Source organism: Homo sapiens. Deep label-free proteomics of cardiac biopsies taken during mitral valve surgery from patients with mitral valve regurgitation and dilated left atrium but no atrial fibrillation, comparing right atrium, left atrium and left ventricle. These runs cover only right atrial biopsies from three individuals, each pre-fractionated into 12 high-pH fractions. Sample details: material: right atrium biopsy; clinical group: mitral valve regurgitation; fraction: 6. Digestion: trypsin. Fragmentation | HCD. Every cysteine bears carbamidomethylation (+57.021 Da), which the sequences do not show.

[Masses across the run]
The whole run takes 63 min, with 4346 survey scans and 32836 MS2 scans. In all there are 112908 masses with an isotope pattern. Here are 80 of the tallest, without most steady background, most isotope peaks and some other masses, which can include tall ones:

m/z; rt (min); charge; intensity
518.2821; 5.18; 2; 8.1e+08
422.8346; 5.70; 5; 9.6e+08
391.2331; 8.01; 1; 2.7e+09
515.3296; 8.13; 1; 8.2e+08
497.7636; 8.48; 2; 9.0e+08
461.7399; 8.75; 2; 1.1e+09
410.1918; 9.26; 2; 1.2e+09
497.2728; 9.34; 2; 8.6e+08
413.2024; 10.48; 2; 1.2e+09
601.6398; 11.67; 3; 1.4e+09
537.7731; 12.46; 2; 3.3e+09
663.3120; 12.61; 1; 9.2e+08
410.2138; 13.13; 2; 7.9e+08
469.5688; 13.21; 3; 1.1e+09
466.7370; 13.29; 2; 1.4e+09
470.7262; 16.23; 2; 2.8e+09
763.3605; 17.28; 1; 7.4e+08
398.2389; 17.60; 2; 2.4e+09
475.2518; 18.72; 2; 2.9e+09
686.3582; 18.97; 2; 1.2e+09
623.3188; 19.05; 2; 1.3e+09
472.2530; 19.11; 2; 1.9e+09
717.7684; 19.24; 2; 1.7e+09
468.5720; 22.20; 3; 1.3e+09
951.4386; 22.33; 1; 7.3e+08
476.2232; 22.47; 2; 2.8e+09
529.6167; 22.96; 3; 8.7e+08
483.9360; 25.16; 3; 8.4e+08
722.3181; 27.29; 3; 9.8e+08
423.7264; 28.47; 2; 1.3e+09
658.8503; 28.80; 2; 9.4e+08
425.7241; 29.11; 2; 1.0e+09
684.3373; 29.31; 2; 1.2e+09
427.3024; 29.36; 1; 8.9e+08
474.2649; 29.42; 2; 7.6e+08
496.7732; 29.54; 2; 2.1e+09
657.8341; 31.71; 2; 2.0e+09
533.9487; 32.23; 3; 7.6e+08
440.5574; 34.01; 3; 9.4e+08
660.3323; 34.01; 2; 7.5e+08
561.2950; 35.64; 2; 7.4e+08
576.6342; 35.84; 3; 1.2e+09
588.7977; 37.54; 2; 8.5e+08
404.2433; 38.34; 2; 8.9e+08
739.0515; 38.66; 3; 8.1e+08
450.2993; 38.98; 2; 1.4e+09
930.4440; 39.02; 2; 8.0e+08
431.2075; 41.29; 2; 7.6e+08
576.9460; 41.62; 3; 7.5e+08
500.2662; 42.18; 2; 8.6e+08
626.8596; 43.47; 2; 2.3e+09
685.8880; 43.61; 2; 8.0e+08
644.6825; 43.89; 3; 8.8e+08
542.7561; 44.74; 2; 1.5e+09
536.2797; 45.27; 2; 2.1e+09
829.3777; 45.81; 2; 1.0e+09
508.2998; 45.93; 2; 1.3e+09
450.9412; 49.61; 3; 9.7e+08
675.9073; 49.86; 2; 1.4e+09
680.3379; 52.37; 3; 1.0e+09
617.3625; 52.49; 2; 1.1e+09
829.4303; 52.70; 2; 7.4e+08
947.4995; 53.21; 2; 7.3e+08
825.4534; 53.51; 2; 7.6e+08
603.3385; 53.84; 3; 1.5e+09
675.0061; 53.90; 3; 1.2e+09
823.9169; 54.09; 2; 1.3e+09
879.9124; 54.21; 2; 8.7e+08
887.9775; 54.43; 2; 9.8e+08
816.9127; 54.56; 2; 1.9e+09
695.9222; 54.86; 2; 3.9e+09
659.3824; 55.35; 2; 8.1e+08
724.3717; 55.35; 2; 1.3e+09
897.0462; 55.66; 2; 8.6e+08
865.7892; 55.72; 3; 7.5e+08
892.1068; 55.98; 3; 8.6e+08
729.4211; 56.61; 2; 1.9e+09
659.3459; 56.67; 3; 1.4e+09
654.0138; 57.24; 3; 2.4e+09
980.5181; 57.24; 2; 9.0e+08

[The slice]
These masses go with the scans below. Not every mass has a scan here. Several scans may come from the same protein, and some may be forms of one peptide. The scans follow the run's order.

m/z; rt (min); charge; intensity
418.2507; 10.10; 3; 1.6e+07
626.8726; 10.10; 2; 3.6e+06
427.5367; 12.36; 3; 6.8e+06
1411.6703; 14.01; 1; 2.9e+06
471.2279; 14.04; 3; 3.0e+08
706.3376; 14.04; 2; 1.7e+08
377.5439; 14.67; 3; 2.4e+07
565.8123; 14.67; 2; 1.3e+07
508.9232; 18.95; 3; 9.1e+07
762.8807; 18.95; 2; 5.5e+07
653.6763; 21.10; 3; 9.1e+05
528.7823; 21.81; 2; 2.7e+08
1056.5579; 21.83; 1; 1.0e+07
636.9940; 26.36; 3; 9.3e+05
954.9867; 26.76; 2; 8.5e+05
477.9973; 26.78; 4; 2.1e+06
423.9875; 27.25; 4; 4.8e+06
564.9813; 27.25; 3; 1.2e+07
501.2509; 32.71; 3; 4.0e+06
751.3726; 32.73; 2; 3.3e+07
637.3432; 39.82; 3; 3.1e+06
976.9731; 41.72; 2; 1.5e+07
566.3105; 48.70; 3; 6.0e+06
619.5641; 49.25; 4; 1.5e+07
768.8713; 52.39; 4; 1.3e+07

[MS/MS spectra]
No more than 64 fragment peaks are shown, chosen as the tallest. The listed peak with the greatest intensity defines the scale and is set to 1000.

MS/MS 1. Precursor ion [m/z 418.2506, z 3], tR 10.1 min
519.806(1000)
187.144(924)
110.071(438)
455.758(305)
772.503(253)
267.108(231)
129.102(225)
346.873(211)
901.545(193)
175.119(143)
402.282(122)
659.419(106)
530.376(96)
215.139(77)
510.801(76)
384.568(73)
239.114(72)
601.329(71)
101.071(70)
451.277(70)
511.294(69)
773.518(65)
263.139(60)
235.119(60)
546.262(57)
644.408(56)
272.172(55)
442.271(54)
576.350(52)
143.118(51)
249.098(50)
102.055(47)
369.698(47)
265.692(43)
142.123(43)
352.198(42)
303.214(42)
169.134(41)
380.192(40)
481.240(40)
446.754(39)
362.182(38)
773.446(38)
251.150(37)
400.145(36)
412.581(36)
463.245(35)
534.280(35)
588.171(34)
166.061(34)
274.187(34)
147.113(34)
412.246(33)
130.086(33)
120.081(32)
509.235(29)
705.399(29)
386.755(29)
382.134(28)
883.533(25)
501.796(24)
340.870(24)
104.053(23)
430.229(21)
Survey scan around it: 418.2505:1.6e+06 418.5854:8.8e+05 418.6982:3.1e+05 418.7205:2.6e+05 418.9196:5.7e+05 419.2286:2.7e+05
Best candidate: TIHELEKVRK, probability 0.99
Identified fragments:
  147.113 y1
  303.214 y2
  402.282 y3
  530.376 y4
  265.692 y4(2+)
  659.419 y5
  772.503 y6
  386.755 y6(2+)
  901.545 y7
  451.277 y7(2+)
  519.806 y8(2+)
  346.873 y8(3+)
  576.350 y9(2+)
  384.568 y9(3+)
  215.139 b2
  352.198 b3
  481.240 b4
  129.102 y1-H2O
  130.086 y1-NH3
  883.533 y7-H2O
  442.271 y7-H2O(2+)
  510.801 y8-H2O(2+)
  511.294 y8-NH3(2+)
  187.144 a2
  412.246 precursor-H2O(3+)
  239.114 int. HE-CO
  249.098 int. HE-H2O
  251.150 int. IH
  267.108 int. HE
  362.182 int. IHE-H2O
  380.192 int. IHE
  509.235 int. HELE
  102.055 imm(E)
  110.071 imm(H)
  412.581 precursor-H2O(3+) iso1

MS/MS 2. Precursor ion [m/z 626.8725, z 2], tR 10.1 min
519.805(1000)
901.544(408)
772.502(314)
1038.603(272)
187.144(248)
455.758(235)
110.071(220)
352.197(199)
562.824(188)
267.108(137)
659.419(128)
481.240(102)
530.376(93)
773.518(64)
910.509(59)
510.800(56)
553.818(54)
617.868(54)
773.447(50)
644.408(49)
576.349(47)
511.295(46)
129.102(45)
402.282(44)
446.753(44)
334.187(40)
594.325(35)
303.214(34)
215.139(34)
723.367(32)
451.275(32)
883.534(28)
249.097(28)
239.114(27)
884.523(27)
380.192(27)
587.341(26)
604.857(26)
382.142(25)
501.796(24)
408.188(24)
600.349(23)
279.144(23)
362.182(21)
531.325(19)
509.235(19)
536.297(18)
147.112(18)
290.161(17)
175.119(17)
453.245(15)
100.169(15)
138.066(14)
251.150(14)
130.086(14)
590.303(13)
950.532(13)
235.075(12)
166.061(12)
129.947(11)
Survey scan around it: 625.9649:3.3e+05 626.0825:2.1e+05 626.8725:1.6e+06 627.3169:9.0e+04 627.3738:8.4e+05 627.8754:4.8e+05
The same neutral mass as scan 1, at another charge and at about the same time. Shared peaks include scan 1's y3, y4, y5, y6, y7, y7(2+), y8(2+) and y9(2+).
Best candidate: TIHELEKVRK, probability 0.99
Identified fragments:
  147.112 y1
  303.214 y2
  402.282 y3
  530.376 y4
  659.419 y5
  772.502 y6
  901.544 y7
  451.275 y7(2+)
  1038.603 y8
  519.805 y8(2+)
  576.349 y9(2+)
  215.139 b2
  352.197 b3
  481.240 b4
  594.325 b5
  723.367 b6
  950.532 b8
  553.818 b9(2+)
  129.102 y1-H2O
  130.086 y1-NH3
  883.534 y7-H2O
  884.523 y7-NH3
  510.800 y8-H2O(2+)
  511.295 y8-NH3(2+)
  334.187 b3-H2O
  187.144 a2
  453.245 a4
  617.868 precursor-H2O(2+)
  239.114 int. HE-CO
  249.097 int. HE-H2O
  251.150 int. IH
  267.108 int. HE
  362.182 int. IHE-H2O
  380.192 int. IHE
  509.235 int. HELE
  110.071 imm(H)

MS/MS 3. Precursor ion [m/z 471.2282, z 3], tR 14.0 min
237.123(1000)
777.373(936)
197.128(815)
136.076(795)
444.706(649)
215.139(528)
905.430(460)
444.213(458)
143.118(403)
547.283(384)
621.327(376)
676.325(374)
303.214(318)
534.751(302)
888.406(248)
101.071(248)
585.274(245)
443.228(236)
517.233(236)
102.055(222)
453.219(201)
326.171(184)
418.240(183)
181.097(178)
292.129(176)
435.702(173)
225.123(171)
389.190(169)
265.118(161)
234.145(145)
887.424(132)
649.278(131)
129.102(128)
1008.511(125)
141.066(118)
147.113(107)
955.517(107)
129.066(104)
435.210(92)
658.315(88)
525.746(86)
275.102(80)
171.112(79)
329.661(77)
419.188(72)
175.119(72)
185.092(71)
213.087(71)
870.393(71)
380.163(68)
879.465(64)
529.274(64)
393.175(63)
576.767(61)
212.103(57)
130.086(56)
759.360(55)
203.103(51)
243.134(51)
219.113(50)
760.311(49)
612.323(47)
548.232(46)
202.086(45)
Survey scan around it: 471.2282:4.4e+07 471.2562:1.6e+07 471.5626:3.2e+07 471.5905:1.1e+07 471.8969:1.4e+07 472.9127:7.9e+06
Best candidate: ELTYQTEEDRK, probability 0.99
Identified fragments:
  147.113 y1
  303.214 y2
  418.240 y3
  547.283 y4
  676.325 y5
  777.373 y6
  389.190 y6(2+)
  905.430 y7
  453.219 y7(2+)
  534.751 y8(2+)
  585.274 y9(2+)
  243.134 b2
  129.102 y1-H2O
  130.086 y1-NH3
  529.274 y4-H2O
  658.315 y5-H2O
  329.661 y5-H2O(2+)
  759.360 y6-H2O
  887.424 y7-H2O
  888.406 y7-NH3
  444.213 y7-H2O(2+)
  444.706 y7-NH3(2+)
  525.746 y8-H2O(2+)
  225.123 b2-H2O
  326.171 b3-H2O
  102.055 a1
  215.139 a2
  237.123 int. TY-CO
  265.118 int. TY
  292.129 int. YQ
  393.175 int. TYQ
  101.071 imm(Q)
  136.076 imm(Y)

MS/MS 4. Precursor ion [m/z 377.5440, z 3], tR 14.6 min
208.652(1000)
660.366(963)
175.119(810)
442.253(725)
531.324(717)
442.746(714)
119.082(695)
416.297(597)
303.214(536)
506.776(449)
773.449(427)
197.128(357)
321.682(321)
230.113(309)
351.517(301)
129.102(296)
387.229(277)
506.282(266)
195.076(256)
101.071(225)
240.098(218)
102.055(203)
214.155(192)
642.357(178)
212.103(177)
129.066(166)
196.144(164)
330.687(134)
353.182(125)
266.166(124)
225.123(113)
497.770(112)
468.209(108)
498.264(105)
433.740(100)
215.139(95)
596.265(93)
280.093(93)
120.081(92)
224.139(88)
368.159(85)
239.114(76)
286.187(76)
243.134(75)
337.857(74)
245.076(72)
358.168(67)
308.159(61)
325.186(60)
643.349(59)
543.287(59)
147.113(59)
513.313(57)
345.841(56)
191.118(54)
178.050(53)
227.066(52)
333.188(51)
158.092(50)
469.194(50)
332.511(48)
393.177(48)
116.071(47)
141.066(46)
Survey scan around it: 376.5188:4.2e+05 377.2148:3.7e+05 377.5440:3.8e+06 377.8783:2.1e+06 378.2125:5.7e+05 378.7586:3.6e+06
Best candidate: TQQLEDLKR, probability 0.99
Identified fragments:
  175.119 y1
  303.214 y2
  416.297 y3
  208.652 y3(2+)
  531.324 y4
  266.166 y4(2+)
  660.366 y5
  330.687 y5(2+)
  773.449 y6
  387.229 y6(2+)
  230.113 b2
  358.168 b3
  158.092 y1-NH3
  286.187 y2-NH3
  513.313 y4-H2O
  642.357 y5-H2O
  321.682 y5-H2O(2+)
  442.253 y7-H2O(2+)
  442.746 y7-NH3(2+)
  506.282 y8-H2O(2+)
  506.776 y8-NH3(2+)
  212.103 b2-H2O
  215.139 int. LE-CO
  225.123 int. LE-H2O
  227.066 int. ED-H2O
  243.134 int. LE
  245.076 int. ED
  101.071 imm(Q)
  102.055 imm(E)

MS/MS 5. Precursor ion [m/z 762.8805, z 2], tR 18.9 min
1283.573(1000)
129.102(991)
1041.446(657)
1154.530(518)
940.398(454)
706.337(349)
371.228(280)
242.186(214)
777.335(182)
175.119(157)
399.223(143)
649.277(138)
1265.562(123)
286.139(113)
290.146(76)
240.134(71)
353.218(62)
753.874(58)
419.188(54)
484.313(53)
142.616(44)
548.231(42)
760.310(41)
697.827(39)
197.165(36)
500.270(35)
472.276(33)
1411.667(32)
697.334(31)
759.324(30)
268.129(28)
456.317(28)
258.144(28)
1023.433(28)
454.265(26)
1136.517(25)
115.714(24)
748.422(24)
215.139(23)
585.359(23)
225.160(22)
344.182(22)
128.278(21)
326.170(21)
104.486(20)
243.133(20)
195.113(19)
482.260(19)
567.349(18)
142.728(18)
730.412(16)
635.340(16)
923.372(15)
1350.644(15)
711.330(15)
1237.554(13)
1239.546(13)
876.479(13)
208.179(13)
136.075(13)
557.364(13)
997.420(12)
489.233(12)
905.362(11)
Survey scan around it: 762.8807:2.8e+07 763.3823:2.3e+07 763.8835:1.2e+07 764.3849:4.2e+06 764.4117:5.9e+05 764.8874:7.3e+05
Best candidate: IKELTYQTEEDR, probability 0.99
Identified fragments:
  175.119 y1
  290.146 y2
  419.188 y3
  548.231 y4
  649.277 y5
  777.335 y6
  940.398 y7
  1041.446 y8
  1154.530 y9
  1283.573 y10
  1411.667 y11
  706.337 y11(2+)
  242.186 b2
  371.228 b3
  484.313 b4
  585.359 b5
  748.422 b6
  876.479 b7
  1350.644 b11
  759.324 y6-H2O
  760.310 y6-NH3
  923.372 y7-NH3
  1023.433 y8-H2O
  1136.517 y9-H2O
  1265.562 y10-H2O
  697.334 y11-H2O(2+)
  697.827 y11-NH3(2+)
  225.160 b2-NH3
  353.218 b3-H2O
  567.349 b5-H2O
  730.412 b6-H2O
  456.317 a4
  557.364 a5
  753.874 precursor-H2O(2+)
  215.139 int. LT
  240.134 int. KE-H2O
  243.133 int. EL
  258.144 int. KE
  326.170 int. ELT-H2O
  344.182 int. ELT
  472.276 int. KELT
  136.075 imm(Y)

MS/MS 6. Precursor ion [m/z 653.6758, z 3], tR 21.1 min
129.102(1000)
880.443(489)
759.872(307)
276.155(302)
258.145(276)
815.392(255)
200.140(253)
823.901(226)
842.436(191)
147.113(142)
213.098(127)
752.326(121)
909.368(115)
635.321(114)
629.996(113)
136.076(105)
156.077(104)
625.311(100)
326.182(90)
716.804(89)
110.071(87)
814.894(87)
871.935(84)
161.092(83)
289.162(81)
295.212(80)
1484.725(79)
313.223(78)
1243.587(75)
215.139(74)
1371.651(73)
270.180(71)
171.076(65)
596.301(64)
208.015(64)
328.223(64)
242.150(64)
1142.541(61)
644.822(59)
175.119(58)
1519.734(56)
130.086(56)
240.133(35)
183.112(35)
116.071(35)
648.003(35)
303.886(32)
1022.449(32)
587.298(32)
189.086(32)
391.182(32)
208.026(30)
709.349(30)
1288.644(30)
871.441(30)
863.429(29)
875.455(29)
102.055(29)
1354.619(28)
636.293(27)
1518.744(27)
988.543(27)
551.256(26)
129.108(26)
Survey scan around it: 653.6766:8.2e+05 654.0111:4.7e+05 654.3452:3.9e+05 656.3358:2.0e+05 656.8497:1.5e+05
Best candidate: AKLQTENGELSRQLDEK, probability 0.99
Identified fragments:
  147.113 y1
  276.155 y2
  391.182 y3
  875.455 y7
  988.543 y8
  1288.644 y11
  644.822 y11(2+)
  709.349 y12(2+)
  1518.744 y13
  759.872 y13(2+)
  823.901 y14(2+)
  880.443 y15(2+)
  587.298 y15(3+)
  629.996 y16(3+)
  200.140 b2
  313.223 b3
  842.436 b8
  129.102 y1-H2O
  130.086 y1-NH3
  258.145 y2-H2O
  814.894 y14-H2O(2+)
  815.392 y14-NH3(2+)
  871.441 y15-H2O(2+)
  871.935 y15-NH3(2+)
  183.112 b2-NH3
  295.212 b3-H2O
  648.003 precursor-NH3(3+)
  242.150 int. LQ
  102.055 imm(E)

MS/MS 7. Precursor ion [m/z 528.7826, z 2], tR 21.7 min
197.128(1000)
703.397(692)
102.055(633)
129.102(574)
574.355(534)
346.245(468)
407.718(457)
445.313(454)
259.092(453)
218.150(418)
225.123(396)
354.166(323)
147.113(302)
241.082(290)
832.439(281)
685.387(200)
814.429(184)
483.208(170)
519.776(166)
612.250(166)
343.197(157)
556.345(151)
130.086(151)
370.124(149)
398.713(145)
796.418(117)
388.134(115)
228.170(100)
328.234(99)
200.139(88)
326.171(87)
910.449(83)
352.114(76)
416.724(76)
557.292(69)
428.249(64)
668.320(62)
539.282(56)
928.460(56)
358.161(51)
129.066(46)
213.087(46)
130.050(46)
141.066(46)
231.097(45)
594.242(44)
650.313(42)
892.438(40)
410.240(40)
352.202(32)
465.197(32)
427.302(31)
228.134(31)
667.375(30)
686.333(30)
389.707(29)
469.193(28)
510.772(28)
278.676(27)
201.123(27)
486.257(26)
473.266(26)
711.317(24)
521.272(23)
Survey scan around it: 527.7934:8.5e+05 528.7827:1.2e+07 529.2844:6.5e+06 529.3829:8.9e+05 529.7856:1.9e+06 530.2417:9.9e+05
Best candidate: [Gln->pyro-Glu]-QLEEEVKAK, probability 0.99
Identified fragments:
  147.113 y1
  218.150 y2
  346.245 y3
  445.313 y4
  574.355 y5
  703.397 y6
  352.202 y6(2+)
  832.439 y7
  416.724 y7(2+)
  473.266 y8(2+)
  225.123 b2
  354.166 b3
  483.208 b4
  612.250 b5
  711.317 b6
  910.449 b8
  129.102 y1-H2O
  130.086 y1-NH3
  200.139 y2-H2O
  201.123 y2-NH3
  328.234 y3-H2O
  427.302 y4-H2O
  556.345 y5-H2O
  278.676 y5-H2O(2+)
  685.387 y6-H2O
  343.197 y6-H2O(2+)
  814.429 y7-H2O
  407.718 y7-H2O(2+)
  465.197 b4-H2O
  594.242 b5-H2O
  892.438 b8-H2O
  197.128 a2
  326.171 a3
  519.776 precursor-H2O(2+)
  228.170 int. VK
  231.097 int. EE-CO
  241.082 int. EE-H2O
  259.092 int. EE
  358.161 int. EEV
  370.124 int. EEE-H2O
  388.134 int. EEE
  428.249 int. EVKA
  486.257 int. EEVK
  102.055 imm(E)

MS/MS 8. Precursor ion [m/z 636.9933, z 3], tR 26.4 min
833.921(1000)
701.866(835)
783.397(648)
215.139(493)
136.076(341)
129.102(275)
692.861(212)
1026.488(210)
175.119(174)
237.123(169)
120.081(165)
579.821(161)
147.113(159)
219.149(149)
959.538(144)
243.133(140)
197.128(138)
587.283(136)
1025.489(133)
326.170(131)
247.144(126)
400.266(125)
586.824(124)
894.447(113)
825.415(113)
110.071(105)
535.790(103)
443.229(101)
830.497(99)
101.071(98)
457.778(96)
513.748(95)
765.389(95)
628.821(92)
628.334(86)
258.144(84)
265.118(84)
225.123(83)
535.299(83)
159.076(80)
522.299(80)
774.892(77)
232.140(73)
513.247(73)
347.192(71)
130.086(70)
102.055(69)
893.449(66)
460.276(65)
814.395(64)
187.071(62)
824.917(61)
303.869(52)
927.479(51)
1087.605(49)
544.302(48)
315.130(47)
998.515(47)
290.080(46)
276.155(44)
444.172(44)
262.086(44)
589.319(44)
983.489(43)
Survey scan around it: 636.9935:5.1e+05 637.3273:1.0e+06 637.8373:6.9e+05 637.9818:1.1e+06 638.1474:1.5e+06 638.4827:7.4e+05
Best candidate: ELTYQ[Deamidated]TEEDRKNILR, probability 0.50 or ELTYQ[Deamidated]TEEDRKNLLR, probability 0.50
Identified fragments (best match):
  175.119 y1
  400.266 y6(2+)
  457.778 y7(2+)
  522.299 y8(2+)
  586.824 y9(2+)
  701.866 y11(2+)
  783.397 y12(2+)
  833.921 y13(2+)
  243.133 b2
  628.334 y10-H2O(2+)
  692.861 y11-H2O(2+)
  774.892 y12-NH3(2+)
  824.917 y13-H2O(2+)
  825.415 y13-NH3(2+)
  225.123 b2-H2O
  326.170 b3-H2O
  102.055 a1
  215.139 a2
  237.123 int. TY-CO
  265.118 int. TY
  136.076 imm(Y)

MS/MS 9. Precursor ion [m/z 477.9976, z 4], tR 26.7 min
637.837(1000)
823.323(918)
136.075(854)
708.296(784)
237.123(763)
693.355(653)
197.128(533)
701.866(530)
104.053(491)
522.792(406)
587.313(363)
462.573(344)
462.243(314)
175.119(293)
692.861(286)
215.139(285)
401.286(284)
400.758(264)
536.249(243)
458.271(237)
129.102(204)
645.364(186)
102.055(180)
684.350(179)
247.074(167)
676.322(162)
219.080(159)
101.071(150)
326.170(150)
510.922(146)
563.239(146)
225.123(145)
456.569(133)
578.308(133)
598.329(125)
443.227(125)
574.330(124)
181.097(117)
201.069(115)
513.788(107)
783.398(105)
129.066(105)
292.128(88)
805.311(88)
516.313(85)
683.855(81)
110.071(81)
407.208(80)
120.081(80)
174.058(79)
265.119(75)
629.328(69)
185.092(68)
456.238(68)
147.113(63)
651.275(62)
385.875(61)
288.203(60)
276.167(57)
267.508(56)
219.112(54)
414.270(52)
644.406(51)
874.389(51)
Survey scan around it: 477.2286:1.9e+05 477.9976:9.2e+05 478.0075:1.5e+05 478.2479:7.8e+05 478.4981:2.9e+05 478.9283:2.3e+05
Best candidate: ELTYQTEEDRKN[Deamidated]ILR, probability 0.50 or ELTYQTEEDRKN[Deamidated]LLR, probability 0.50
Identified fragments (best match):
  175.119 y1
  288.203 y2
  401.286 y3
  516.313 y4
  644.406 y5
  400.758 y6(2+)
  267.508 y6(3+)
  458.271 y7(2+)
  522.792 y8(2+)
  587.313 y9(2+)
  637.837 y10(2+)
  701.866 y11(2+)
  783.398 y12(2+)
  513.788 y8-H2O(2+)
  578.308 y9-H2O(2+)
  629.328 y10-NH3(2+)
  692.861 y11-H2O(2+)
  693.355 y11-NH3(2+)
  225.123 b2-H2O
  326.170 b3-H2O
  102.055 a1
  215.139 a2
  237.123 int. TY-CO
  265.119 int. TY
  292.128 int. YQ
  101.071 imm(Q)
  136.075 imm(Y)

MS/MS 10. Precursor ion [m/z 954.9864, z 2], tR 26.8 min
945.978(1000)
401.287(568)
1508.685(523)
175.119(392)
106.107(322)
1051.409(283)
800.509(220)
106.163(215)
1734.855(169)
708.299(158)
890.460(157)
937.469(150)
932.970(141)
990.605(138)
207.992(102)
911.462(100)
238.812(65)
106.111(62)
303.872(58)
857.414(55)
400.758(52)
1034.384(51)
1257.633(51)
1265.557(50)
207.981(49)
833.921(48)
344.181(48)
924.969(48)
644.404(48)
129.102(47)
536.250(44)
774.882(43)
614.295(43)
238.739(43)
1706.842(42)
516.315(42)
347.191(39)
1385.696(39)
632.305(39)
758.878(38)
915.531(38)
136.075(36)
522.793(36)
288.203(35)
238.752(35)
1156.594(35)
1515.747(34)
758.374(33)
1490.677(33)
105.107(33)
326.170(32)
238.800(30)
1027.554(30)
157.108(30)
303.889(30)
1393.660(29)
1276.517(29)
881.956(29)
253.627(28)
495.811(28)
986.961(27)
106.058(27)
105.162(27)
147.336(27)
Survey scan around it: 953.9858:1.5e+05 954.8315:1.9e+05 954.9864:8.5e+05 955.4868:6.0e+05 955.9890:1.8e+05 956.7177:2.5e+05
Best candidate: ELTYQTEEDRKN[Deamidated]ILR, probability 0.50 or ELTYQTEEDRKN[Deamidated]LLR, probability 0.50
Identified fragments (best match):
  175.119 y1
  288.203 y2
  401.287 y3
  516.315 y4
  644.404 y5
  800.509 y6
  915.531 y7
  522.793 y8(2+)
  833.921 y13(2+)
  890.460 y14(2+)
  344.181 b3
  1265.557 b10
  1393.660 b11
  1508.685 b12
  1734.855 b14
  157.108 y1-H2O
  1027.554 y8-NH3
  1156.594 y9-NH3
  1257.633 y10-NH3
  1385.696 y11-NH3
  774.882 y12-NH3(2+)
  881.956 y14-NH3(2+)
  326.170 b3-H2O
  1490.677 b12-H2O
  945.978 precursor-H2O(2+)
  136.075 imm(Y)

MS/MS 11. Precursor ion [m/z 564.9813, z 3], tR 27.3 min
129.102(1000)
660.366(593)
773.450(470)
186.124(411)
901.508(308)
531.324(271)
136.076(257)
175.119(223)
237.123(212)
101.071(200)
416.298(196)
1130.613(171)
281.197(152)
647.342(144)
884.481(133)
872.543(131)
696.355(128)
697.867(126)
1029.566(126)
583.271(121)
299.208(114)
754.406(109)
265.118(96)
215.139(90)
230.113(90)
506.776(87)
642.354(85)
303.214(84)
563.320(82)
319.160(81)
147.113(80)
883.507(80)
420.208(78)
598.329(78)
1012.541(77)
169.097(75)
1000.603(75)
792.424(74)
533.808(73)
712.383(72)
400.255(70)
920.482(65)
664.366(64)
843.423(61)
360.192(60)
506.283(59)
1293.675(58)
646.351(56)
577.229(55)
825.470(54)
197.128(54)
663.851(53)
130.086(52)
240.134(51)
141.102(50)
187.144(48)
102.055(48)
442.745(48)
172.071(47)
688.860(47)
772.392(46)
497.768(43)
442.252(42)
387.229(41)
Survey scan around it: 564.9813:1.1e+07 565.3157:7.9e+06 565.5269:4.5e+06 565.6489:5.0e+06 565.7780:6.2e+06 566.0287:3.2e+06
Compared with scan 4, this peptide measures about 562.31 Da heavier. Shared peaks include that scan's y1, y2, y3, y4, y5, y6 and y6(2+). Moved by the same mass: that scan's b2 to 792.424 (b7 here), b3 to 920.482 (b8 here).
Best candidate: GKLTYTQQLEDLKR, probability 0.99
Identified fragments:
  175.119 y1
  303.214 y2
  416.298 y3
  531.324 y4
  660.366 y5
  773.450 y6
  387.229 y6(2+)
  901.508 y7
  1029.566 y8
  1130.613 y9
  1293.675 y10
  647.342 y10(2+)
  697.867 y11(2+)
  754.406 y12(2+)
  186.124 b2
  299.208 b3
  400.255 b4
  563.320 b5
  664.366 b6
  792.424 b7
  920.482 b8
  642.354 y5-H2O
  884.481 y7-NH3
  442.252 y7-H2O(2+)
  442.745 y7-NH3(2+)
  1012.541 y8-NH3
  506.283 y8-H2O(2+)
  506.776 y8-NH3(2+)
  688.860 y11-H2O(2+)
  169.097 b2-NH3
  281.197 b3-H2O
  141.102 b3-H2O(2+)
  646.351 b6-H2O
  187.144 int. LT-CO
  197.128 int. LT-H2O
  215.139 int. LT
  230.113 int. TQ
  237.123 int. TY-CO
  265.118 int. TY
  101.071 imm(Q)
  102.055 imm(E)
  136.076 imm(Y)

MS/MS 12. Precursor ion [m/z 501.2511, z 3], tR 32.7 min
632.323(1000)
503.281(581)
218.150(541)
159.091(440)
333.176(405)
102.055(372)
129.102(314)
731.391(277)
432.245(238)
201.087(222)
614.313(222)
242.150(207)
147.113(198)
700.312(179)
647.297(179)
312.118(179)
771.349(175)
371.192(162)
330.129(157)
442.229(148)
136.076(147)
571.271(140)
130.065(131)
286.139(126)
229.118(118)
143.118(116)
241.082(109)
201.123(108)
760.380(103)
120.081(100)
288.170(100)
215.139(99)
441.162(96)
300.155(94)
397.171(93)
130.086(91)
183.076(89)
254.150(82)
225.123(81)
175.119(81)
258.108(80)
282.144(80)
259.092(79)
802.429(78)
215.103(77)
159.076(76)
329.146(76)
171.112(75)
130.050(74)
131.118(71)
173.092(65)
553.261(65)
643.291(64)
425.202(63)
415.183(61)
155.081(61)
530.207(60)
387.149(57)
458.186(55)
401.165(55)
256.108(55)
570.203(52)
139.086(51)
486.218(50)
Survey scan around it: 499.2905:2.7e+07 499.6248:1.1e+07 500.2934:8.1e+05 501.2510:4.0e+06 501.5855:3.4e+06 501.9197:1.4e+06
Best candidate: LQEAEEAVEAVN[Deamidated]AK, probability 0.99
Identified fragments:
  147.113 y1
  218.150 y2
  333.176 y3
  432.245 y4
  503.281 y5
  632.323 y6
  731.391 y7
  802.429 y8
  242.150 b2
  371.192 b3
  442.229 b4
  571.271 b5
  700.312 b6
  771.349 b7
  129.102 y1-H2O
  130.086 y1-NH3
  201.123 y2-NH3
  614.313 y6-H2O
  225.123 b2-NH3
  425.202 b4-NH3
  553.261 b5-H2O
  143.118 int. AV-CO
  171.112 int. AV
  173.092 int. EA-CO
  183.076 int. EA-H2O
  201.087 int. EA
  215.103 int. VN[Deamidated]
  229.118 int. VE
  241.082 int. EE-H2O
  258.108 int. QE
  259.092 int. EE
  282.144 int. EAV-H2O
  286.139 int. AVN[Deamidated]
  300.155 int. EAV
  312.118 int. EAE-H2O
  329.146 int. QEA
  330.129 int. EAE
  401.165 int. AEEA
  415.183 int. EAVN[Deamidated]
  458.186 int. QEAE
  102.055 imm(E)

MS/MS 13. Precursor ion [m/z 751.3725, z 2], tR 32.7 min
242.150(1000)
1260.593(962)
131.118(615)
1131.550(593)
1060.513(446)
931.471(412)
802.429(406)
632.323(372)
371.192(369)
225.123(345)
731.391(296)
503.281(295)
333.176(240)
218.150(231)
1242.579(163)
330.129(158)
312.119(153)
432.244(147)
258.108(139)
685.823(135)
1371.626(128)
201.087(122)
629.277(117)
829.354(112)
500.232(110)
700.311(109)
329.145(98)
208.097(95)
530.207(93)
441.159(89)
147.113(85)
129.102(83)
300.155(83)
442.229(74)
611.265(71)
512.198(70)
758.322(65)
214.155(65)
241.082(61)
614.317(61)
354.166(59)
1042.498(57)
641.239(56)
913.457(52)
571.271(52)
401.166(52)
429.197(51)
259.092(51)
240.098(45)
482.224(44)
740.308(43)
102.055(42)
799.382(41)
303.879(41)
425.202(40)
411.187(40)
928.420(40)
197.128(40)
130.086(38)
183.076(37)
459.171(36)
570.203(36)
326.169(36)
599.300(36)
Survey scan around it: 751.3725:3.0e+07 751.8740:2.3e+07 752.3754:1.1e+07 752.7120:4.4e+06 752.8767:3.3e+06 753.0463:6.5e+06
The same neutral mass as scan 12, at another charge and at about the same time. The peaks in common include that scan's y1, y2, y3, y4, y5, y6, y7 and y8.
Best candidate: LQEAEEAVEAVN[Deamidated]AK, probability 0.99
Identified fragments:
  147.113 y1
  218.150 y2
  333.176 y3
  432.244 y4
  503.281 y5
  632.323 y6
  731.391 y7
  802.429 y8
  931.471 y9
  1060.513 y10
  1131.550 y11
  1260.593 y12
  242.150 b2
  371.192 b3
  442.229 b4
  571.271 b5
  700.311 b6
  129.102 y1-H2O
  130.086 y1-NH3
  614.317 y6-H2O
  913.457 y9-H2O
  1042.498 y10-H2O
  1242.579 y12-H2O
  1371.626 y13-NH3
  685.823 y13-H2O(2+)
  225.123 b2-NH3
  354.166 b3-NH3
  425.202 b4-NH3
  214.155 a2
  183.076 int. EA-H2O
  201.087 int. EA
  240.098 int. QE-H2O
  241.082 int. EE-H2O
  258.108 int. QE
  259.092 int. EE
  300.155 int. EAV
  312.119 int. EAE-H2O
  329.145 int. QEA
  330.129 int. EAE
  401.166 int. AEEA
  429.197 int. EEAV
  459.171 int. EAEE
  102.055 imm(E)

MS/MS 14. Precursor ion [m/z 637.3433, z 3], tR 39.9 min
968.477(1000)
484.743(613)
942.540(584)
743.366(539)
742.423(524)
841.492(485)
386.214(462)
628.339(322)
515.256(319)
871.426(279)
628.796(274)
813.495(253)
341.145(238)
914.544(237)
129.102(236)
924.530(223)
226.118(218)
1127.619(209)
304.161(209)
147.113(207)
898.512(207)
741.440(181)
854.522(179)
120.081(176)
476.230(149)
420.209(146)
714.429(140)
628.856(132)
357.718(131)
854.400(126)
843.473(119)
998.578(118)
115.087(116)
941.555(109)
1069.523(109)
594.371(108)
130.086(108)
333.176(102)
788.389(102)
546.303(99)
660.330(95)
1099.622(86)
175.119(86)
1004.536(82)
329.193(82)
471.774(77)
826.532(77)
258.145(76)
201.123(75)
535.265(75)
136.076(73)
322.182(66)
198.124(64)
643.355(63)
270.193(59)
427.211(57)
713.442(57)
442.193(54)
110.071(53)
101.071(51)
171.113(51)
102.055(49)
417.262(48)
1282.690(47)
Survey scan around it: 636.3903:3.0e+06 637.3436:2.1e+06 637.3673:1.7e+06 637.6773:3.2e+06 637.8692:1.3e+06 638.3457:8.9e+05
Best candidate: FLREPVVTPQDLEGPGR, probability 0.99
Identified fragments:
  175.119 y1
  329.193 y3
  386.214 y4
  515.256 y5
  628.339 y6
  743.366 y7
  871.426 y8
  968.477 y9
  484.743 y9(2+)
  1069.523 y10
  535.265 y10(2+)
  417.262 b3
  546.303 b4
  643.355 b5
  322.182 b5(2+)
  742.423 b6
  841.492 b7
  942.540 b8
  471.774 b8(2+)
  854.400 y8-NH3
  427.211 y8-H2O(2+)
  476.230 y9-NH3(2+)
  924.530 b8-H2O
  714.429 a6
  813.495 a7
  914.544 a8
  198.124 int. PQ-CO
  201.123 int. VT
  226.118 int. PQ
  341.145 int. PQD
  442.193 int. TPQD
  101.071 imm(Q)
  102.055 imm(E)
  120.081 imm(F)
Probably co-isolated: RLPLNFLSGEK (2+, m/z 637.37): y1 147.113, b2 270.193, y3 333.176, y4 420.209, b5 594.371, b6 741.440, b7 854.522, b8 941.555, b9 998.578, y9 1004.536, b10 1127.619

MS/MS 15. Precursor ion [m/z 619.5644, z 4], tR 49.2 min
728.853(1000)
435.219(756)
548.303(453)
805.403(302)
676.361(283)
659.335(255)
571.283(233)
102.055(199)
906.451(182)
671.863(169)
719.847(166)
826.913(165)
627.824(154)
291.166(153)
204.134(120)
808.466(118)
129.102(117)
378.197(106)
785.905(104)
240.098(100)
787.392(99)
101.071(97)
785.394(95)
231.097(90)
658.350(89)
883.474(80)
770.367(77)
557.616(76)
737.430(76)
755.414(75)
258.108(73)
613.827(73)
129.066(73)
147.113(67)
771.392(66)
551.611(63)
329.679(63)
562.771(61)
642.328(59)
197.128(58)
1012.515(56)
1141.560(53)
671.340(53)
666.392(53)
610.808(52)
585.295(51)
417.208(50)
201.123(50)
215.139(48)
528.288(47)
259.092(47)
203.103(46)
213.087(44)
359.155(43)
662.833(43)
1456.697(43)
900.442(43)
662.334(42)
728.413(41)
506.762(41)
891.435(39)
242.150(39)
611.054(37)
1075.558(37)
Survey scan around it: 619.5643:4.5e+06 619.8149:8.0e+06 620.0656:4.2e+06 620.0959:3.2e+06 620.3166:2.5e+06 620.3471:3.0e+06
Best candidate: RENKNLQEEISDLTEQLGSSGK, probability 0.99
Identified fragments:
  147.113 y1
  204.134 y2
  291.166 y3
  378.197 y4
  435.219 y5
  548.303 y6
  676.361 y7
  805.403 y8
  906.451 y9
  528.288 b4
  642.328 b5
  755.414 b6
  883.474 b7
  1012.515 b8
  506.762 b8(2+)
  1141.560 b9
  571.283 b9(2+)
  627.824 b10(2+)
  671.340 b11(2+)
  1456.697 b12
  728.853 b12(2+)
  785.394 b13(2+)
  557.616 b14(3+)
  900.442 b15(2+)
  129.102 y1-H2O
  417.208 y5-H2O
  658.350 y7-H2O
  659.335 y7-NH3
  329.679 y7-H2O(2+)
  787.392 y8-H2O
  562.771 b9-NH3(2+)
  662.334 b11-H2O(2+)
  662.833 b11-NH3(2+)
  719.847 b12-H2O(2+)
  826.913 b14-H2O(2+)
  891.435 b15-H2O(2+)
  197.128 int. LT-H2O
  201.123 int. IS
  203.103 int. TE-CO
  213.087 int. TE-H2O
  215.139 int. LT
  231.097 int. TE
  240.098 int. QE-H2O
  242.150 int. LQ
  258.108 int. QE
  259.092 int. EE
  359.155 int. TEQ
  101.071 imm(Q)
  102.055 imm(E)

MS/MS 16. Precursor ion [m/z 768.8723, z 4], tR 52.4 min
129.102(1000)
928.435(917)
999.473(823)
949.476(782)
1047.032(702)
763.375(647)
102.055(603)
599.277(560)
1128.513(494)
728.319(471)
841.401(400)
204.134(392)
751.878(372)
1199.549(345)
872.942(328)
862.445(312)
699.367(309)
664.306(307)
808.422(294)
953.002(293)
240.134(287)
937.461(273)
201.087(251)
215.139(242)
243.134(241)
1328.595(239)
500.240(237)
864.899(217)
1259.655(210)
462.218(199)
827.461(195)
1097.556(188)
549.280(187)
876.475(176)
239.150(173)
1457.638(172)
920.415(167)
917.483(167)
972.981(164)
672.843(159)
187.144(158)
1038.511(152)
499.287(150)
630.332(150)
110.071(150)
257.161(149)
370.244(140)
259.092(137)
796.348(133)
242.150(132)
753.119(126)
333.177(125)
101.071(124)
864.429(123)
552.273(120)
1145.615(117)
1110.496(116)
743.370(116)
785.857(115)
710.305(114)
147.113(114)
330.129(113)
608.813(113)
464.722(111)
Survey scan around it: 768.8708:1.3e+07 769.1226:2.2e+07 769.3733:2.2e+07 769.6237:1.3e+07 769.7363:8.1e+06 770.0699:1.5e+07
Best candidate: KQLEAEKM[Oxidation]ELQSALEEAEASLEHEEGK, probability 0.99
Identified fragments:
  147.113 y1
  204.134 y2
  333.177 y3
  462.218 y4
  599.277 y5
  728.319 y6
  841.401 y7
  928.435 y8
  464.722 y8(2+)
  999.473 y9
  500.240 y9(2+)
  1128.513 y10
  1199.549 y11
  1328.595 y12
  1457.638 y13
  785.857 y14(2+)
  864.899 y16(2+)
  257.161 b2
  370.244 b3
  499.287 b4
  699.367 b6
  827.461 b7
  552.273 b9(2+)
  608.813 b10(2+)
  672.843 b11(2+)
  751.878 b13(2+)
  808.422 b14(2+)
  872.942 b15(2+)
  937.461 b16(2+)
  972.981 b17(2+)
  129.102 y1-H2O
  710.305 y6-H2O
  1110.496 y10-H2O
  920.415 y17-NH3(2+)
  239.150 b2-H2O
  240.134 b2-NH3
  743.370 b13-NH3(2+)
  864.429 b15-NH3(2+)
  201.087 int. EA
  215.139 int. LE-CO
  242.150 int. QL
  243.134 int. LE
  259.092 int. EE
  330.129 int. EAE
  101.071 imm(Q)
  102.055 imm(E)
  110.071 imm(H)

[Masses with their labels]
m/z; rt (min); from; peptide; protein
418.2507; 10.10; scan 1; TIHELEKVRK; MYH7
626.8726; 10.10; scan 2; TIHELEKVRK; MYH7
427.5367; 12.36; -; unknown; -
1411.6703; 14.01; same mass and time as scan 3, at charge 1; ELTYQTEEDRK; MYH7 (or a close relative)
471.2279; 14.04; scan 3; ELTYQTEEDRK; MYH7 (or a close relative)
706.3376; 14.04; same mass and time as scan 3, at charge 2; ELTYQTEEDRK; MYH7 (or a close relative)
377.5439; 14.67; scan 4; TQQLEDLKR; MYH7
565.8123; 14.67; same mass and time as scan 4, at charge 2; TQQLEDLKR; MYH7
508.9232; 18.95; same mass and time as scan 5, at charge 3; IKELTYQTEEDR; MYH7
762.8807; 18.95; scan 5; IKELTYQTEEDR; MYH7
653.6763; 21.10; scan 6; AKLQTENGELSRQLDEK; MYH7
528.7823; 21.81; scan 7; [Gln->pyro-Glu]-QLEEEVKAK; MYH7
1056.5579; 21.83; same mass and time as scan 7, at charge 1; [Gln->pyro-Glu]-QLEEEVKAK; MYH7
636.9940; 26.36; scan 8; ELTYQ[Deamidated]TEEDRKNILR (I or L uncertain); MYH7 (or a close relative)
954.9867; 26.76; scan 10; ELTYQTEEDRKN[Deamidated]ILR (I or L uncertain); MYH7 (or a close relative)
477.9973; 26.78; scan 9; ELTYQTEEDRKN[Deamidated]ILR (I or L uncertain); MYH7 (or a close relative)
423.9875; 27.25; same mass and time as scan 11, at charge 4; GKLTYTQQLEDLKR; MYH7
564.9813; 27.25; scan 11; GKLTYTQQLEDLKR; MYH7
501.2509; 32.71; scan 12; LQEAEEAVEAVN[Deamidated]AK; MYH7
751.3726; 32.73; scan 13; LQEAEEAVEAVN[Deamidated]AK; MYH7
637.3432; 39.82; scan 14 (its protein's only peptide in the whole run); FLREPVVTPQDLEGPGR; MAP1S (rests on one peptide)
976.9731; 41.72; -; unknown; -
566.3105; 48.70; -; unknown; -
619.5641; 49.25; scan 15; RENKNLQEEISDLTEQLGSSGK; MYH7
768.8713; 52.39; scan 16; KQLEAEKM[Oxidation]ELQSALEEAEASLEHEEGK; MYH7

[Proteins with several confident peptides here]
- Scans 1, 2, 3, 4, 5, 6, 7, 8, 9, 10, 11, 12, 13, 15 and 16: 11 peptides of Myosin-7 (MYH7, P12883). These scans cover residues 1278-1294, 1304-1326, 1397-1410, 1500-1557 and 1847-1863 of its 1935 residues. 2 of the peptides could also come from a close relative.